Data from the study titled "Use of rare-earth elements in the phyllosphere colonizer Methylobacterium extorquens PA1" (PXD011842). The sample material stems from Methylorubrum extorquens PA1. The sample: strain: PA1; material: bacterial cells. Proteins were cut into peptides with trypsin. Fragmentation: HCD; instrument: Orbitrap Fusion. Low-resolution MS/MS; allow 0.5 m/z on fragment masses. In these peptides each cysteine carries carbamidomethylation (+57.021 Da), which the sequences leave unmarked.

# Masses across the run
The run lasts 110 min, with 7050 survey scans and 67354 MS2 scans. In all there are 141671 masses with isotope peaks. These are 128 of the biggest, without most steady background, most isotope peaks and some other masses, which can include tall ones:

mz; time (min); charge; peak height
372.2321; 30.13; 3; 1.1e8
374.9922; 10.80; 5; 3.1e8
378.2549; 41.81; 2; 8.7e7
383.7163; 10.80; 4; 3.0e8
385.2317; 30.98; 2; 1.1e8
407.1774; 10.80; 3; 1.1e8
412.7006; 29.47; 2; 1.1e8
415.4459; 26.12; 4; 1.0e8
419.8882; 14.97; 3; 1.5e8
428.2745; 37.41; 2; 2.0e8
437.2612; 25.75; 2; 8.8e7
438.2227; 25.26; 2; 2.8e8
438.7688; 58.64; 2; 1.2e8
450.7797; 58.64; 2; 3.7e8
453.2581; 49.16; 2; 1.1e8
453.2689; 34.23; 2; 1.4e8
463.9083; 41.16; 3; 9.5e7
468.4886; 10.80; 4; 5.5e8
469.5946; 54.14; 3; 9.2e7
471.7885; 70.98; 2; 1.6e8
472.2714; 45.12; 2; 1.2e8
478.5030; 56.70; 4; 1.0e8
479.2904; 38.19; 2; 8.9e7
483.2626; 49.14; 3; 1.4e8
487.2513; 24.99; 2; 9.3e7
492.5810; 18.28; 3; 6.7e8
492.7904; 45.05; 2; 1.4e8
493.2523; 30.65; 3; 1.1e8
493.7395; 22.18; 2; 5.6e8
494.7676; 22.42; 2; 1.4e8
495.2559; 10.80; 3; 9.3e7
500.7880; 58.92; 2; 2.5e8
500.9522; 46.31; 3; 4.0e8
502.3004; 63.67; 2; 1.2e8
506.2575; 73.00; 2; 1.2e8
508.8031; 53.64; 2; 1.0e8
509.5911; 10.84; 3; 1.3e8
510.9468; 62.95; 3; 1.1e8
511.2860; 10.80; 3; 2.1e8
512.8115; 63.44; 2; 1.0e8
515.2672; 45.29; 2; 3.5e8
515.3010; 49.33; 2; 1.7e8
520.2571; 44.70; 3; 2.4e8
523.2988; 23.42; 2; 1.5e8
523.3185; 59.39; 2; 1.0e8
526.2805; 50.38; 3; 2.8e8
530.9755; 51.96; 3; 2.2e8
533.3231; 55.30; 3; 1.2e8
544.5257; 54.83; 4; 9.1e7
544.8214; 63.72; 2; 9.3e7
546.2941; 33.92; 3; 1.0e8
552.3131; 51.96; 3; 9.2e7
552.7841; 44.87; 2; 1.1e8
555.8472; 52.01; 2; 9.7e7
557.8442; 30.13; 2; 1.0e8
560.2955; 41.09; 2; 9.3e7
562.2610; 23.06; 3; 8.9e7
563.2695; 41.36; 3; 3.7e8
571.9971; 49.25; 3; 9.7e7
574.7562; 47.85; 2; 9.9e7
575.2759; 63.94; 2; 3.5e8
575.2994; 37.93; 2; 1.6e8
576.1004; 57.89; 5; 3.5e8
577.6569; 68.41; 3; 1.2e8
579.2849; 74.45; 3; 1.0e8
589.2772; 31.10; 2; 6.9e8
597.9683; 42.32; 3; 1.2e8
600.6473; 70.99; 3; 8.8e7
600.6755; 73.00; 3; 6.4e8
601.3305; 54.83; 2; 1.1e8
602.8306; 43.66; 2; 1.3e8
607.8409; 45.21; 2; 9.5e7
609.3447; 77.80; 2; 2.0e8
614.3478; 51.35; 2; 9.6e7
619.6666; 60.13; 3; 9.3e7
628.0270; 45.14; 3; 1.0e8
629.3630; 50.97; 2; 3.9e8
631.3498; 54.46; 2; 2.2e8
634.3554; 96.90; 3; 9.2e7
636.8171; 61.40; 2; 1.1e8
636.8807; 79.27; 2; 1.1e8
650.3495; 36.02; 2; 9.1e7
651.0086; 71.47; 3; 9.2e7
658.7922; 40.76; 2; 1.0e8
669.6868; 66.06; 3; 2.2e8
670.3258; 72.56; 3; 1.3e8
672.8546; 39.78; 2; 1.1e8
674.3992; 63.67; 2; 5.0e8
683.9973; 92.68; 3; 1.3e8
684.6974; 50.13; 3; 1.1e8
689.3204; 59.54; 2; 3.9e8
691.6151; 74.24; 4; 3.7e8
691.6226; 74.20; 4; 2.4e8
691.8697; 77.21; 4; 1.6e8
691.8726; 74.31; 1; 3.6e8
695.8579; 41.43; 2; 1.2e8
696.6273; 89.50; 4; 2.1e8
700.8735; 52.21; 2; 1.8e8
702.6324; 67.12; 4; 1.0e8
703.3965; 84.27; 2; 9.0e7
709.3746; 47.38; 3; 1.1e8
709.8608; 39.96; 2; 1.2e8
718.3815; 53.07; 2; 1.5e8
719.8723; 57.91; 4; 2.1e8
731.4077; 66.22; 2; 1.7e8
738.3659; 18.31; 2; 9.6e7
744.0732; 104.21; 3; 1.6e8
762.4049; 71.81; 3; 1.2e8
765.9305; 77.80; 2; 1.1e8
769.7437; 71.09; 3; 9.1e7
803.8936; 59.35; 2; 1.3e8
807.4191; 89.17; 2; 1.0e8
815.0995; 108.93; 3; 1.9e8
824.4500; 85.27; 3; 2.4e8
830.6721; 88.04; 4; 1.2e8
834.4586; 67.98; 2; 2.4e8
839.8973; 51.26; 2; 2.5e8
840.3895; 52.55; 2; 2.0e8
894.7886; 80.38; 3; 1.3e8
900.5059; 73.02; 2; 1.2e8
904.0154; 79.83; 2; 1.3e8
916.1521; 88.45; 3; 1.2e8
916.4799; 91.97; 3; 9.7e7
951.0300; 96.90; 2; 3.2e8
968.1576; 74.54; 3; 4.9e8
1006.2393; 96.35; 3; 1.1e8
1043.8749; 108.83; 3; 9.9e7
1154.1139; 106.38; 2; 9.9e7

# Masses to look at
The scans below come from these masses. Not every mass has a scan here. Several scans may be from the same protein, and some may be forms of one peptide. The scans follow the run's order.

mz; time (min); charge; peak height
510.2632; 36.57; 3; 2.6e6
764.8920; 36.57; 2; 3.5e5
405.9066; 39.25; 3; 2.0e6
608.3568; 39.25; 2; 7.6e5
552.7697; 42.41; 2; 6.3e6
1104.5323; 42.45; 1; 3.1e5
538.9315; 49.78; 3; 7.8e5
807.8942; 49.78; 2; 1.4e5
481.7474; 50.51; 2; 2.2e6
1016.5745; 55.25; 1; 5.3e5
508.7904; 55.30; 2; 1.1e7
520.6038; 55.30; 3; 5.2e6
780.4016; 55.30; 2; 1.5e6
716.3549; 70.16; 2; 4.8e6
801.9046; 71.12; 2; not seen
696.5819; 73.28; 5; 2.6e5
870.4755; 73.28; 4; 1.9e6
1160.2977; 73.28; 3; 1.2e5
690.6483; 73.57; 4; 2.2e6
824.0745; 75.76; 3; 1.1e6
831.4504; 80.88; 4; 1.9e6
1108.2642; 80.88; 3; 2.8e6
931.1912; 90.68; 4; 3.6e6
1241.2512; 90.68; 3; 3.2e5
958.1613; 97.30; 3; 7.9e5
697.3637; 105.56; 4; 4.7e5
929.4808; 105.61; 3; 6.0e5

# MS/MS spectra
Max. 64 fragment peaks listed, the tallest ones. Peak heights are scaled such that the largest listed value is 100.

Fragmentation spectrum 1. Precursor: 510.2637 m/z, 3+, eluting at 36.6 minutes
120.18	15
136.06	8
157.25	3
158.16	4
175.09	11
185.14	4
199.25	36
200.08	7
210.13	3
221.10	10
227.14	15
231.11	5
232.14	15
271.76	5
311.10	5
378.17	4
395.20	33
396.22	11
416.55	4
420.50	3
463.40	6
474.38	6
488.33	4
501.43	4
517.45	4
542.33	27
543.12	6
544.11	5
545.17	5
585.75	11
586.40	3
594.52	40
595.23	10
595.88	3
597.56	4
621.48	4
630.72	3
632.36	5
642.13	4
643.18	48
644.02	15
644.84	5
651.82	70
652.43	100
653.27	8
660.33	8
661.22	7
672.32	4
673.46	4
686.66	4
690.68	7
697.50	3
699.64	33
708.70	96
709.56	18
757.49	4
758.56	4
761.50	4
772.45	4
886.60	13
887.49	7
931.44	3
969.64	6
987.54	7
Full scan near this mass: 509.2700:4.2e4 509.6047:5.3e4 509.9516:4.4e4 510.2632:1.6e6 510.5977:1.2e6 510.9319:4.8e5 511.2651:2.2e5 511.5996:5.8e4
Peaks accounted for: y12²⁺ = 708.70 | y11²⁺ = 651.82 | y5 = 643.18 | y10²⁺ = 594.52 | a2 = 199.25 | y3 = 395.20 | y4 = 542.33 | b2 = 227.14 | y5 iso1 = 644.02 | y2 = 232.14 | imm(F) = 120.18 | b8 = 886.60 | y3 iso1 = 396.22 | y10-NH3²⁺ or y10-H2O²⁺ = 585.75 | y1 = 175.09 | imm(Y) = 136.06 | b8 iso1 = 887.49 | b9 = 987.54 | y6 = 772.45 | b7 = 757.49
Assignment: IIDRTTGETFYGR, probability 0.99

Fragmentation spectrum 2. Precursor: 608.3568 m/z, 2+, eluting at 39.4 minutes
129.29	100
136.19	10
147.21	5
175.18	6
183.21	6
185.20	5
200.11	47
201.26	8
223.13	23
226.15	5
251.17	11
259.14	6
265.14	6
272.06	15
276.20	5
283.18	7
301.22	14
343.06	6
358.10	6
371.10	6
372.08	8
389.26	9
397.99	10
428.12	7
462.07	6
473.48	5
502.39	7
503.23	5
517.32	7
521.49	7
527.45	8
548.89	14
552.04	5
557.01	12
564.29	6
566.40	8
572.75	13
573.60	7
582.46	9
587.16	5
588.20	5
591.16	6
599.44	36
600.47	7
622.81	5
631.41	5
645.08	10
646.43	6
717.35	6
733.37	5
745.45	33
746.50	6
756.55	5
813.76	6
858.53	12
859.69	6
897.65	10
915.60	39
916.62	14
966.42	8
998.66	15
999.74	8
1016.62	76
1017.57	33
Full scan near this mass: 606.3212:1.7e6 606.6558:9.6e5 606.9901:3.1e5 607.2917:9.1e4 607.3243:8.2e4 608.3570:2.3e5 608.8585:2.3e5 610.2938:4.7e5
Peaks accounted for: y9 = 1016.62 | b2 = 200.11 | y8 = 915.60 | precursor-H2O²⁺ = 599.44 | y6 = 745.45 | y9 iso1 = 1017.57 | y9-H2O = 998.66 | b10²⁺ = 548.89 | b3 = 301.22 | y8 iso1 = 916.62 | y10²⁺ = 572.75 | y7 = 858.53 | y3 = 389.26 | y9-H2O iso1 = 999.74 | y4 = 502.39 | b3-H2O = 283.18 | y2-NH3 = 259.14 | y6 iso1 = 746.50 | y7 iso1 = 859.69 | b2-NH3 = 183.21 | y5 = 631.41 | y2 = 276.20
Assignment: AKTGINELLRT, probability 0.99

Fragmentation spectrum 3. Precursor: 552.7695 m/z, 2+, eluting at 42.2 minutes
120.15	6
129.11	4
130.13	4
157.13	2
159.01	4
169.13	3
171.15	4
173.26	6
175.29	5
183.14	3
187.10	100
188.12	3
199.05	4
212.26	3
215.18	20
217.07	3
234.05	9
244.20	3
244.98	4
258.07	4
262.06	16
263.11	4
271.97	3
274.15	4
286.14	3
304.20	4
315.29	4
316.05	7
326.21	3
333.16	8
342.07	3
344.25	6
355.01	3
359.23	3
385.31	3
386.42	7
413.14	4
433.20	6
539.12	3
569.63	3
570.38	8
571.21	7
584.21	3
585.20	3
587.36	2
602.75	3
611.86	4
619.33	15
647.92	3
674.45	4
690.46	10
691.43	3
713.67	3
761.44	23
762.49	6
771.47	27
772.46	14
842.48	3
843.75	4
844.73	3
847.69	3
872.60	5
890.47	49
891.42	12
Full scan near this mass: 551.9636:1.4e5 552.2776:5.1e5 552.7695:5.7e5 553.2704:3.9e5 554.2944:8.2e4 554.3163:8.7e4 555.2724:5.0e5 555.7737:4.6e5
Peaks accounted for: a2 = 187.10 | y7 = 890.47 | y6 = 761.44 | b2 = 215.18 | y4 = 619.33 | y7 iso1 = 891.42 | y5 = 690.46 | y3 = 433.20 | b3 = 344.25 | y6 iso1 = 762.49 | y1 = 175.29 | y2 = 304.20 | y5 iso1 = 691.43 | b3-H2O = 326.21 | y1-H2O = 157.13
Assignment: TIEAAWEER, probability 0.99

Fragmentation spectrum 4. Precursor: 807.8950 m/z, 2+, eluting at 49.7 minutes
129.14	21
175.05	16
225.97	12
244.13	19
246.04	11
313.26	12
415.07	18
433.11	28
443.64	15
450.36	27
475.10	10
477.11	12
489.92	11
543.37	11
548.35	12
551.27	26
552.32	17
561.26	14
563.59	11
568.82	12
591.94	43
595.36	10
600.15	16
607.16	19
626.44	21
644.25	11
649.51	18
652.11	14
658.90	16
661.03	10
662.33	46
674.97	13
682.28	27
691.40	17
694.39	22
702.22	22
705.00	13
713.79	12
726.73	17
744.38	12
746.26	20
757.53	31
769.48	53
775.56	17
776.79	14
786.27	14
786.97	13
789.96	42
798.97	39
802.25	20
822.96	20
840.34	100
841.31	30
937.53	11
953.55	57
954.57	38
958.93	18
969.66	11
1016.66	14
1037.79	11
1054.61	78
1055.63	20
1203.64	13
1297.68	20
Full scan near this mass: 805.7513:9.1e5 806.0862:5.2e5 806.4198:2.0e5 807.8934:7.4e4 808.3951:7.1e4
Peaks accounted for: y8 = 840.34 | y10 = 1054.61 | y9 = 953.55 | y7 = 769.48 | b6 = 662.33 | y11²⁺ = 591.94 | precursor-H2O²⁺ = 798.97 | y9 iso1 = 954.57 | y14²⁺ = 757.53 | y8 iso1 = 841.31 | b4 = 433.11 | y4 = 450.36 | y6 = 682.28 | y5 = 551.27 | y10 iso1 = 1055.63 | y12 = 1297.68 | y12²⁺ = 649.51 | b7 = 775.56 | y1 = 175.05 | b5 = 561.26 | y13²⁺ = 713.79 | b6-H2O = 644.25 | y2 = 246.04 | b5-H2O = 543.37
Assignment: TSEDKTIASMTGFAR, probability 0.99

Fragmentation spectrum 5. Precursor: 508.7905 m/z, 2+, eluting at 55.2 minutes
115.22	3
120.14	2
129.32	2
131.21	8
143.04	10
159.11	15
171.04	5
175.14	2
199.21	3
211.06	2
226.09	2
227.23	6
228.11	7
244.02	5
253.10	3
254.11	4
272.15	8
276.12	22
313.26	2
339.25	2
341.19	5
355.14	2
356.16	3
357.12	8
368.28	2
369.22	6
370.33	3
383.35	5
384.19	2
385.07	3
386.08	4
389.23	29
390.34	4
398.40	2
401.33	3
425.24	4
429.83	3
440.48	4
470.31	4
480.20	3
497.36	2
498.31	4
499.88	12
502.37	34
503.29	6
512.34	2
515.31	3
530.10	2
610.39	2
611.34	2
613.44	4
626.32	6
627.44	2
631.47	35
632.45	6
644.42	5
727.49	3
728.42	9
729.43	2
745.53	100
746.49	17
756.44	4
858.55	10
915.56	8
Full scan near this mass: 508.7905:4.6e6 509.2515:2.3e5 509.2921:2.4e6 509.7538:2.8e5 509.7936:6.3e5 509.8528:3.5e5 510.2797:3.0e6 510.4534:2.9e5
Relative to scan 2, this peptide measures about 199.13 Da lighter. The peaks in common include that scan's y2, y3, y4, y5, y6, y7 and y8.
Peaks accounted for: y6 = 745.53 | y5 = 631.47 | y4 = 502.37 | y3 = 389.23 | y2 = 276.12 | y6 iso1 = 746.49 | b2 = 159.11 | precursor-H2O²⁺ = 499.88 | y7 = 858.55 | y6-NH3 = 728.42 | y8 = 915.56 | a2 = 131.21 | b3 = 272.15 | y5 iso1 = 632.45 | y4 iso1 = 503.29 | b4-NH3 = 369.22 | y5-H2O = 613.44 | b5-NH3 = 498.31 | b3-H2O = 254.11 | y3 iso1 = 390.34 | b5 = 515.31 | y6-H2O = 727.49 | y7²⁺ = 429.83 | y1 = 120.14 | b6-H2O = 610.39 | y6-NH3 iso1 = 729.43 | b5-H2O = 497.36 | b4-H2O = 368.28
Assignment: TGINELLRT, probability 0.99

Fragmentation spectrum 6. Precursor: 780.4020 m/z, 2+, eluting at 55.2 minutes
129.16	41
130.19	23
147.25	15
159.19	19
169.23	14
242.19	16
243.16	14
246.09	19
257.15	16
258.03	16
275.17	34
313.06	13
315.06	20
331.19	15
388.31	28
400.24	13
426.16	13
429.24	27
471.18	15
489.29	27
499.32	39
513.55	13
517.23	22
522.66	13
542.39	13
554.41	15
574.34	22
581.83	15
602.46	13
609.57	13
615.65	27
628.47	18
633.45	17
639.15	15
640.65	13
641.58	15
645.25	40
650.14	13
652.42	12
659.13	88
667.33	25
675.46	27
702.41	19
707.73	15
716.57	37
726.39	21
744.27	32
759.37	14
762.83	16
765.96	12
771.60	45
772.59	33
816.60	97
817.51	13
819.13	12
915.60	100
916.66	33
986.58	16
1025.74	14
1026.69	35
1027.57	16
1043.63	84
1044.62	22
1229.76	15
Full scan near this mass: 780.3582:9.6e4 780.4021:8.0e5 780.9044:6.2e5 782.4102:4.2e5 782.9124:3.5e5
Peaks accounted for: y7 = 915.60 | y6 = 816.60 | y10²⁺ = 659.13 | y8 = 1043.63 | precursor-H2O²⁺ = 771.60 | b2 or y1-H2O = 129.16 | b6 = 645.25 | y11²⁺ = 716.57 | y2 = 275.17 | y7 iso1 = 916.66 | b7 = 744.27 | y3 = 388.31 | a5 = 489.29 | y9²⁺ = 615.65 | y4 = 574.34 | b5 = 517.23 | y8 iso1 = 1044.62 | b7-H2O = 726.39 | y5 = 702.41 | imm(W) = 159.19 | y2-H2O = 257.15 | b9 = 986.58 | b4 = 331.19 | y9 = 1229.76 | y1 = 147.25 | b4-H2O = 313.06 | y6 iso1 = 817.51
Assignment: AGDSWQVNQWLKK, probability 0.99

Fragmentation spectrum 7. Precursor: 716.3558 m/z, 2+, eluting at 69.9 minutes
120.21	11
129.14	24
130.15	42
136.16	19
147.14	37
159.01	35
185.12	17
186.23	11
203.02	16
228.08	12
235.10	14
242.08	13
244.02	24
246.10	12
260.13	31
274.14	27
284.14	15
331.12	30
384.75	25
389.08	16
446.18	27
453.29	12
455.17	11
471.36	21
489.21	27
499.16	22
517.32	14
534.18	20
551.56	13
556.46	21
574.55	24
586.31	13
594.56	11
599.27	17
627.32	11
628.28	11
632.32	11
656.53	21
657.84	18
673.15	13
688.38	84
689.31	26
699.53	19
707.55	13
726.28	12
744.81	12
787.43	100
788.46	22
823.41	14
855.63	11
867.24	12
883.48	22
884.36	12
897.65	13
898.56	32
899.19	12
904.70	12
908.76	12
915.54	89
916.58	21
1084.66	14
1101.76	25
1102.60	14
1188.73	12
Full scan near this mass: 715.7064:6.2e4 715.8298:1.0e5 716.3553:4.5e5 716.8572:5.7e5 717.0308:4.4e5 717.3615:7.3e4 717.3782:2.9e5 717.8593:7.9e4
Compared with scan 6, this peptide measures about 128.09 Da lighter. Shared peaks include scan 6's b4, b5 and y1. Moved by the same mass: that scan's y3 to 260.13 (y2 here), y4 to 446.18 (y3 here), y5 to 574.55 (y4 here), y6 to 688.38 (y5 here), y7 to 787.43 (y6 here).
Peaks accounted for: y6 = 787.43 | y7 = 915.54 | y5 = 688.38 | y1-NH3 = 130.15 | y1 = 147.14 | imm(W) = 159.01 | y2 = 260.13 | b4 = 331.12 | a5 = 489.21 | y3 = 446.18 | y5 iso1 = 689.31 | y8 = 1101.76 | y4 = 574.55 | b3 = 244.02 | b2 or y1-H2O = 129.14 | b5-H2O = 499.16 | y6 iso1 = 788.46 | y7 iso1 = 916.58 | y8 iso1 = 1102.60 | b5 = 517.32 | precursor-H2O²⁺ = 707.55 | y8²⁺ = 551.56 | b7-H2O = 726.28 | y9 = 1188.73 | b6-NH3 = 628.28 | b6-H2O = 627.32
Assignment: AGDSWQVNQWLK, probability 0.99

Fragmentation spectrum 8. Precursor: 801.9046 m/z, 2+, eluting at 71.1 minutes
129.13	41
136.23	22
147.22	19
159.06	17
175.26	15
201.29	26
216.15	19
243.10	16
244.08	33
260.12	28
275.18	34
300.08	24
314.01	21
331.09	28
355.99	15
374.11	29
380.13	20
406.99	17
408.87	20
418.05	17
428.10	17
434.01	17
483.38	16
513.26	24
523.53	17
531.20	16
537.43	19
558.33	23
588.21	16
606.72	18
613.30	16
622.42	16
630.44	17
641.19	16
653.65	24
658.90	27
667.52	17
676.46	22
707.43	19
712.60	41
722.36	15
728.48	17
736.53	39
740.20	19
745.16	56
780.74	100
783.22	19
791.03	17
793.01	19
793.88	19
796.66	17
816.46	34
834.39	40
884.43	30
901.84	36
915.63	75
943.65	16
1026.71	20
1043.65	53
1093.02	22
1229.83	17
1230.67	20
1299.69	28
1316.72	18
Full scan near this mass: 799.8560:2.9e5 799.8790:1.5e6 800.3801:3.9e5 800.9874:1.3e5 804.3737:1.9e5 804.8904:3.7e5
Against scan 6, this peptide measures about 43.01 Da heavier. Recurring here: that scan's y1, y2, y6, y7, y8, y9 and y10²⁺. Shifted by that mass: that scan's b4 to 374.11.
Peaks accounted for: y7 = 915.63 | y12²⁺ = 745.16 | y8 = 1043.65 | y1-H2O = 129.13 | y2 = 275.18 | y6 = 816.46 | b4 = 374.11 | y10-NH3 = 1299.69 | y10²⁺ = 658.90 | y6²⁺ = 408.87 | y1 = 147.22 | precursor-H2O²⁺ = 793.01 | y10 = 1316.72 | y9 = 1229.83 | imm(W) = 159.06
Assignment: [Carbamyl]-AGDSWQVNQWLKK, probability 0.85

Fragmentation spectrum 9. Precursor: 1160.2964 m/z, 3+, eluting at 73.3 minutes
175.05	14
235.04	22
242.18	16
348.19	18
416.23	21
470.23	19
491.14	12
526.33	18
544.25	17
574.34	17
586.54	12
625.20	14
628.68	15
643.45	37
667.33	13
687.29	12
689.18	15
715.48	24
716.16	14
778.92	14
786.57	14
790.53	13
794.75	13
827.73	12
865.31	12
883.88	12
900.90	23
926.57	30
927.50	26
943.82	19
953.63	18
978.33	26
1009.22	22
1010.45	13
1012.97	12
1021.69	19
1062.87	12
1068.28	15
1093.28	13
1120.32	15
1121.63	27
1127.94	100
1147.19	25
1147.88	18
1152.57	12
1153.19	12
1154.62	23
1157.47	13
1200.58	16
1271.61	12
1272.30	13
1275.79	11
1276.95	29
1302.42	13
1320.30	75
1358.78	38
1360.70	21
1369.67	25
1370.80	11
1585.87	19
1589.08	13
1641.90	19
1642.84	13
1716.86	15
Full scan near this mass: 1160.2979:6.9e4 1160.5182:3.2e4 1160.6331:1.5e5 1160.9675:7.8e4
Peaks accounted for: b6 = 643.45 | y9 = 1121.63 | y27²⁺ = 1369.67 | y13²⁺ = 715.48 | y17²⁺ = 900.90 | precursor-H2O³⁺ = 1154.62 | y32²⁺ = 1641.90 | b5-H2O = 526.33 | b5 = 544.25 | y1 = 175.05 | b32²⁺ = 1589.08 | y31³⁺ = 1062.87 | y11 = 1275.79
Assignment: VPPYSVVVSGTTPGKPLPDGTPGPGLYCAVIVKR, probability 0.90

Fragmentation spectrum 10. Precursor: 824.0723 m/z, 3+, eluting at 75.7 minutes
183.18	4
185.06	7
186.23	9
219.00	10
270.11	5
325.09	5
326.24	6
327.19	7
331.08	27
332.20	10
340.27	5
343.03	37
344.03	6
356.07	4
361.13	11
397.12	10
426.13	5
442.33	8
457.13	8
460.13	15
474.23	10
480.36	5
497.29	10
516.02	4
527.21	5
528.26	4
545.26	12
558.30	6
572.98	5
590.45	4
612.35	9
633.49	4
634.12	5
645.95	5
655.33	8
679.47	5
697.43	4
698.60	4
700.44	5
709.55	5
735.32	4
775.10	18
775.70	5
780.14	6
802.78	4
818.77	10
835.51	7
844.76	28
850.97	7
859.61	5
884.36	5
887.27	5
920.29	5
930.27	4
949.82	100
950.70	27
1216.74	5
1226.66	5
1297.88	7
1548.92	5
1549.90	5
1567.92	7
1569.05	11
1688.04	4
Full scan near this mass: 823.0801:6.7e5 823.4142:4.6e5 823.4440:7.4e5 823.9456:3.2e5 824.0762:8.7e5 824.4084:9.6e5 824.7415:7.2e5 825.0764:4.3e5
Peaks accounted for: y18²⁺ = 949.82 | b3 = 343.03 | y16²⁺ = 844.76 | y3 = 331.08 | a5 = 545.26 | b4 = 474.23 | b4-NH3 = 457.13 | y6-H2O = 655.33 | y5 = 558.30 | b13²⁺ = 634.12 | a8 = 884.36 | b3-H2O = 325.09 | y11²⁺ = 645.95
Assignment: LNDMVPIEGGPGSSAWWDKVPSK, probability 0.90

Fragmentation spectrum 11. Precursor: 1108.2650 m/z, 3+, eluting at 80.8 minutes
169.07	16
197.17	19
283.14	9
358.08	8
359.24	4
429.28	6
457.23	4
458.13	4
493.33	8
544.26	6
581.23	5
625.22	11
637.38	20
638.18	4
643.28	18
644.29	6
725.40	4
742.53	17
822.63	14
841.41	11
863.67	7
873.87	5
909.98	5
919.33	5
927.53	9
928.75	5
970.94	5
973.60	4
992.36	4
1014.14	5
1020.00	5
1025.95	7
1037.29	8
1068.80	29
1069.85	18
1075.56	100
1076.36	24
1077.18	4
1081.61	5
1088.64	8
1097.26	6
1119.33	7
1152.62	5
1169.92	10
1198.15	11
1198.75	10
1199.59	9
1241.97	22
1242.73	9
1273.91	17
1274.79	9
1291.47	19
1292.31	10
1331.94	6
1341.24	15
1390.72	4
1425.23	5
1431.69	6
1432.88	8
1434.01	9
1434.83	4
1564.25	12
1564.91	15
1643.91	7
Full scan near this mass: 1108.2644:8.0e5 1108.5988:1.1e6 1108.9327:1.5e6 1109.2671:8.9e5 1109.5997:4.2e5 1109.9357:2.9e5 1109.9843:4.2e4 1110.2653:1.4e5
Relative to scan 9, the neutral mass is about 156.09 Da lighter. Shared peaks include that scan's b5 and b6. Moved by the same mass, divided by the ion's charge: scan 9's y13²⁺ to 637.38 (y12²⁺ here), y17²⁺ to 822.63 (y16²⁺ here), y27²⁺ to 1291.47 (y26²⁺ here), y32²⁺ to 1564.25 (y31²⁺ here).
Peaks accounted for: y32³⁺ = 1075.56 | y21²⁺ = 1068.80 | y25²⁺ = 1241.97 | y12²⁺ = 637.38 | b2 = 197.17 | y26²⁺ = 1291.47 | b6 = 643.28 | b7 = 742.53 | y12 = 1273.91 | a2 = 169.07 | y16²⁺ = 822.63 | y31²⁺ = 1564.25 | b8 = 841.41 | b6-H2O = 625.22 | y24²⁺ = 1198.15 | y23²⁺ = 1169.92 | y18²⁺ or y28³⁺ = 927.53 | y12 iso1 = 1274.79 | y29²⁺ = 1434.01 | y16 = 1643.91 | y22²⁺ = 1119.33 | a4 = 429.28 | b6 iso1 = 644.29 | y14 = 1431.69 | b5 = 544.26 | y27-H2O²⁺ = 1331.94 | y20²⁺ = 1020.00 | y4 = 458.13 | b4 = 457.23
Assignment: VPPYSVVVSGTTPGKPLPDGTPGPGLYCAVIVK, probability 0.99

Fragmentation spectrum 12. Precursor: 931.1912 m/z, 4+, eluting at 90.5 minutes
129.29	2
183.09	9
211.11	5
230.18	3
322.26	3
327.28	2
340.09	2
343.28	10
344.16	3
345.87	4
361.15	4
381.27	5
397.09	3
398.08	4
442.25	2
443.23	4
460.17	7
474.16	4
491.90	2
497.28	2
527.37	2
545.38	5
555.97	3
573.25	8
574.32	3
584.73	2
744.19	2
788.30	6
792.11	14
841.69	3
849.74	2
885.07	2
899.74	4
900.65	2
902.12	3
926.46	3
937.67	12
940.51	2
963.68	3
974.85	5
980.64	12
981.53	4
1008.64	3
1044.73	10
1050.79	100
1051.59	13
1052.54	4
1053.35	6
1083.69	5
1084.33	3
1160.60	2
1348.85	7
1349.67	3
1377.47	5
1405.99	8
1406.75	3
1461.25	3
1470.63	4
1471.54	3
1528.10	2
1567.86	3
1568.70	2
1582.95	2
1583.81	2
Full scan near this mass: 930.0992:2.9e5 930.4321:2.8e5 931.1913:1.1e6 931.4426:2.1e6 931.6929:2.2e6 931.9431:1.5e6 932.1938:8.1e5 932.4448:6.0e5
Peaks accounted for: y28³⁺ = 1050.79 | y13²⁺ = 792.11 | y25³⁺ or b26-H2O³⁺ = 937.67 | y26³⁺ = 980.64 | b3 = 343.28 | y28-H2O³⁺ = 1044.73 | y25²⁺ or b26-H2O²⁺ = 1405.99 | b5 = 573.25 | b2-NH3 = 211.11 | b4 = 474.16 | b5 iso1 = 574.32 | y2 = 322.26
Assignment: LNDMVPIEGGPGSSAWWDKVPSKFDNWGEAEFR, probability 0.90

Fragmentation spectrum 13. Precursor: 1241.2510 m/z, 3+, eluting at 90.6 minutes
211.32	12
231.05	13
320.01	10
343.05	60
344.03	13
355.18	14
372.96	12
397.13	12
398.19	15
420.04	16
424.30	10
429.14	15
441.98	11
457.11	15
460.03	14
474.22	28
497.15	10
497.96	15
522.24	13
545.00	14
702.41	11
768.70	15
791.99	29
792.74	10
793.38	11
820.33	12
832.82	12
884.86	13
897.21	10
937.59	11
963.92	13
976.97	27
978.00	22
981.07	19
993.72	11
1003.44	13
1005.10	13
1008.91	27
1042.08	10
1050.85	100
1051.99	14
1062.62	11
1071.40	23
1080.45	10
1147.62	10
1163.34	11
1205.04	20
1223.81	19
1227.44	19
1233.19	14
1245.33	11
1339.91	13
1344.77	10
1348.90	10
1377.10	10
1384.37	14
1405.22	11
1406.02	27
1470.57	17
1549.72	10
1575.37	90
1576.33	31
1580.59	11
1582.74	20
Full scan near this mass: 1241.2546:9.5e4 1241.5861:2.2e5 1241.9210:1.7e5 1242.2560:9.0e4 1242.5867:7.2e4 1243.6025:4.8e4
The same neutral mass as scan 12, in a different charge state and at about the same time. Recurring here: scan 12's b3, b4, y13²⁺ and y28³⁺.
Peaks accounted for: y28³⁺ = 1050.85 | y28²⁺ = 1575.37 | b3 = 343.05 | y13²⁺ = 791.99 | b4 = 474.22 | y13 = 1582.74 | y26²⁺ = 1470.57 | b4-NH3 or b8²⁺ = 457.11 | y4 = 522.24 | y25³⁺ or b26-H2O³⁺ = 937.59 | y24²⁺ = 1377.10 | y23²⁺ or b25-H2O²⁺ = 1348.90
Assignment: LNDMVPIEGGPGSSAWWDKVPSKFDNWGEAEFR, probability 0.90

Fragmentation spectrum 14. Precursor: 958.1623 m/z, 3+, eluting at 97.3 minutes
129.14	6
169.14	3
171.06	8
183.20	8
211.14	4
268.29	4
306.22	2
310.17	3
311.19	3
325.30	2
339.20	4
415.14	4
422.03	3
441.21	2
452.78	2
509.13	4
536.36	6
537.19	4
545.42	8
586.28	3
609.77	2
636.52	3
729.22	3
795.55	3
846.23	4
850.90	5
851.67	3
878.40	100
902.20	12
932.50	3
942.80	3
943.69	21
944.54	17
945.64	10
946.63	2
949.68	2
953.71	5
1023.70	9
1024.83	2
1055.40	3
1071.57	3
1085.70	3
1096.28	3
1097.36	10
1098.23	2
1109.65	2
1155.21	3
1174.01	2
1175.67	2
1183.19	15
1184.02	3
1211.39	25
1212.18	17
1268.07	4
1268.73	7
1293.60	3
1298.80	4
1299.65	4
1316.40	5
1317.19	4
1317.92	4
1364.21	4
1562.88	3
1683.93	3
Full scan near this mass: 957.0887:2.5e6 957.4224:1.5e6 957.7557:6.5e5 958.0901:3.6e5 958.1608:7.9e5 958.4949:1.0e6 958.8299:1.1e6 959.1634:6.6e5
Peaks accounted for: y22²⁺ = 1211.39 | y8 = 943.69 | y5 = 545.42 | b2 = 171.06 | y9²⁺ = 536.36 | y24²⁺ = 1316.40 | y11 = 1298.80 | b4 = 339.20 | y11 iso1 = 1299.65 | y9 = 1071.57 | y15-NH3 = 1683.93
Assignment: LGAPLGGDFCAISLSDNLKPWDVVTAR, probability 0.50 / LGAPLGGDFCALSLSDNLKPWDVVTAR, probability 0.50
The sequence fits with Ile and with Leu.

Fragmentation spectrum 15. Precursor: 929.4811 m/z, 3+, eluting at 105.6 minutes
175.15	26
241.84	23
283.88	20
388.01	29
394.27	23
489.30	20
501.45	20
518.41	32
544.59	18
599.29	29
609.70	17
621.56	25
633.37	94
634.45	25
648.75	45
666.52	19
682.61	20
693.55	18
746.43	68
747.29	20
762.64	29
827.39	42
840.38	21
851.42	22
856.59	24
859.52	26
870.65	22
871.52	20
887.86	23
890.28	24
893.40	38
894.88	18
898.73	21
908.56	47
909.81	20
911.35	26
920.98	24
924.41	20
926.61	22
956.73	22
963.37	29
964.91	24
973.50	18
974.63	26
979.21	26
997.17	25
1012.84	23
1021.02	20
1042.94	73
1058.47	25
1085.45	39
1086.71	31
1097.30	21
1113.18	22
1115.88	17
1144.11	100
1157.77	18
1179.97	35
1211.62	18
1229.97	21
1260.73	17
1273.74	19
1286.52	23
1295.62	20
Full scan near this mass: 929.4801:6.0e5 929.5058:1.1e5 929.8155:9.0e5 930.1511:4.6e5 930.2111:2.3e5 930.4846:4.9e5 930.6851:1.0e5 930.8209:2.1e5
Peaks accounted for: y6 = 633.37 | y20²⁺ = 1042.94 | y7 = 746.43 | y5 = 518.41 | y10 or b12 = 1086.71 | y8 = 859.52 | y1 = 175.15 | y6 iso1 = 634.45 | y16²⁺ or b18²⁺ = 851.42 | y24²⁺ = 1229.97 | b19-H2O²⁺ = 898.73 | b21²⁺ = 1021.02 | y7 iso1 = 747.29 | y9 = 973.50 | y11 = 1157.77 | b15²⁺ = 693.55
Assignment: AGISTATTGAVREAVDEALNLLDSGQAR, probability 0.99

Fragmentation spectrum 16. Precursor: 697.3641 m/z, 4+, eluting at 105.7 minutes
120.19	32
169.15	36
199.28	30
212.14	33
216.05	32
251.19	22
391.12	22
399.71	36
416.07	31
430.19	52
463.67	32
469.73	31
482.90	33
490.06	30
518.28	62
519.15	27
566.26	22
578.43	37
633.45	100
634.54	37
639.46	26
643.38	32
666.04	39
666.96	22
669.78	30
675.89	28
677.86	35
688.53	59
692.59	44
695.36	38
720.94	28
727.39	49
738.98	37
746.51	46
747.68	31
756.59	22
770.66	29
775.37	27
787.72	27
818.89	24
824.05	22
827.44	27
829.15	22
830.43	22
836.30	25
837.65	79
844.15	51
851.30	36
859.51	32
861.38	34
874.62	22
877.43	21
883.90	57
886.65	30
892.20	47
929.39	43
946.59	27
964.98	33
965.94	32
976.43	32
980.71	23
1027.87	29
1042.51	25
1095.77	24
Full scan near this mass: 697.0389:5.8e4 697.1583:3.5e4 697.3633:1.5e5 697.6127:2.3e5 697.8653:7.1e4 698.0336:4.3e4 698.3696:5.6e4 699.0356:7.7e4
The same neutral mass as scan 15, in a different charge state and at about the same time. The peaks in common include scan 15's y5, y6, y7, y8 and y20²⁺.
Peaks accounted for: y6 = 633.45 | y5 = 518.28 | b5 = 430.19 | y7 = 746.51 | y17²⁺ = 929.39 | y6 iso1 = 634.54 | y16²⁺ or b18²⁺ = 851.30 | b20²⁺ = 964.98 | y8 = 859.51 | y5 iso1 = 519.15 | y20²⁺ = 1042.51
Assignment: AGISTATTGAVREAVDEALNLLDSGQAR, probability 0.90

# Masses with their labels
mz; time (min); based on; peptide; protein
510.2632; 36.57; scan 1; IIDRTTGETFYGR; dapD
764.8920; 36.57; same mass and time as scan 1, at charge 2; IIDRTTGETFYGR; dapD
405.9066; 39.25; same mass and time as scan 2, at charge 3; AKTGINELLRT; dapD
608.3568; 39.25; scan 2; AKTGINELLRT; dapD
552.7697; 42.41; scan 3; TIEAAWEER; dapD
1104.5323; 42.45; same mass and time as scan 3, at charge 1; TIEAAWEER; dapD
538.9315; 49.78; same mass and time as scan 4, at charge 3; TSEDKTIASMTGFAR; a variant or close relative of YicC family protein (A0AAX3WPE8)
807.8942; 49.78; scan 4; TSEDKTIASMTGFAR; a variant or close relative of YicC family protein (A0AAX3WPE8)
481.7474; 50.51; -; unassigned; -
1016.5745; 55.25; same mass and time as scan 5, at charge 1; TGINELLRT; dapD
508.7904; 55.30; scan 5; TGINELLRT; dapD
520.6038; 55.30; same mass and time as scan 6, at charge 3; AGDSWQVNQWLKK; dapD
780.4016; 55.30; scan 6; AGDSWQVNQWLKK; dapD
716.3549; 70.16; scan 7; AGDSWQVNQWLK; dapD
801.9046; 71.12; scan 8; [Carbamyl]-AGDSWQVNQWLKK; dapD
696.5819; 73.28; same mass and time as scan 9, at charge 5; VPPYSVVVSGTTPGKPLPDGTPGPGLYCAVIVKR; dapD
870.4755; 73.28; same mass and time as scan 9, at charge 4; VPPYSVVVSGTTPGKPLPDGTPGPGLYCAVIVKR; dapD
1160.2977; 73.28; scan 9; VPPYSVVVSGTTPGKPLPDGTPGPGLYCAVIVKR; dapD
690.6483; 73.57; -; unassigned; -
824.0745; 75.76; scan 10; LNDMVPIEGGPGSSAWWDKVPSK; dapD
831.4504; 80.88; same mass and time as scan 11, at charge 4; VPPYSVVVSGTTPGKPLPDGTPGPGLYCAVIVK; dapD
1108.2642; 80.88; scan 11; VPPYSVVVSGTTPGKPLPDGTPGPGLYCAVIVK; dapD
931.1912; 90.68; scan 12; LNDMVPIEGGPGSSAWWDKVPSKFDNWGEAEFR; dapD
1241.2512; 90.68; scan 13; LNDMVPIEGGPGSSAWWDKVPSKFDNWGEAEFR; dapD
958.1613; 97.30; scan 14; LGAPLGGDFCAISLSDNLKPWDVVTAR (I or L uncertain); cobJ
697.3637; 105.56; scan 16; AGISTATTGAVREAVDEALNLLDSGQAR; dapD
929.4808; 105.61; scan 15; AGISTATTGAVREAVDEALNLLDSGQAR; dapD

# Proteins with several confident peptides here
- Scans 1, 2, 3, 5, 6, 7, 8, 9, 10, 11, 12, 13, 15 and 16: 11 peptides of 2,3,4,5-tetrahydropyridine-2,6-dicarboxylate N-succinyltransferase (dapD, A9W317, Methylorubrum extorquens). These scans cover residues 9-45, 50-62, 70-102, 217-263 and 270-280 of its 280 residues.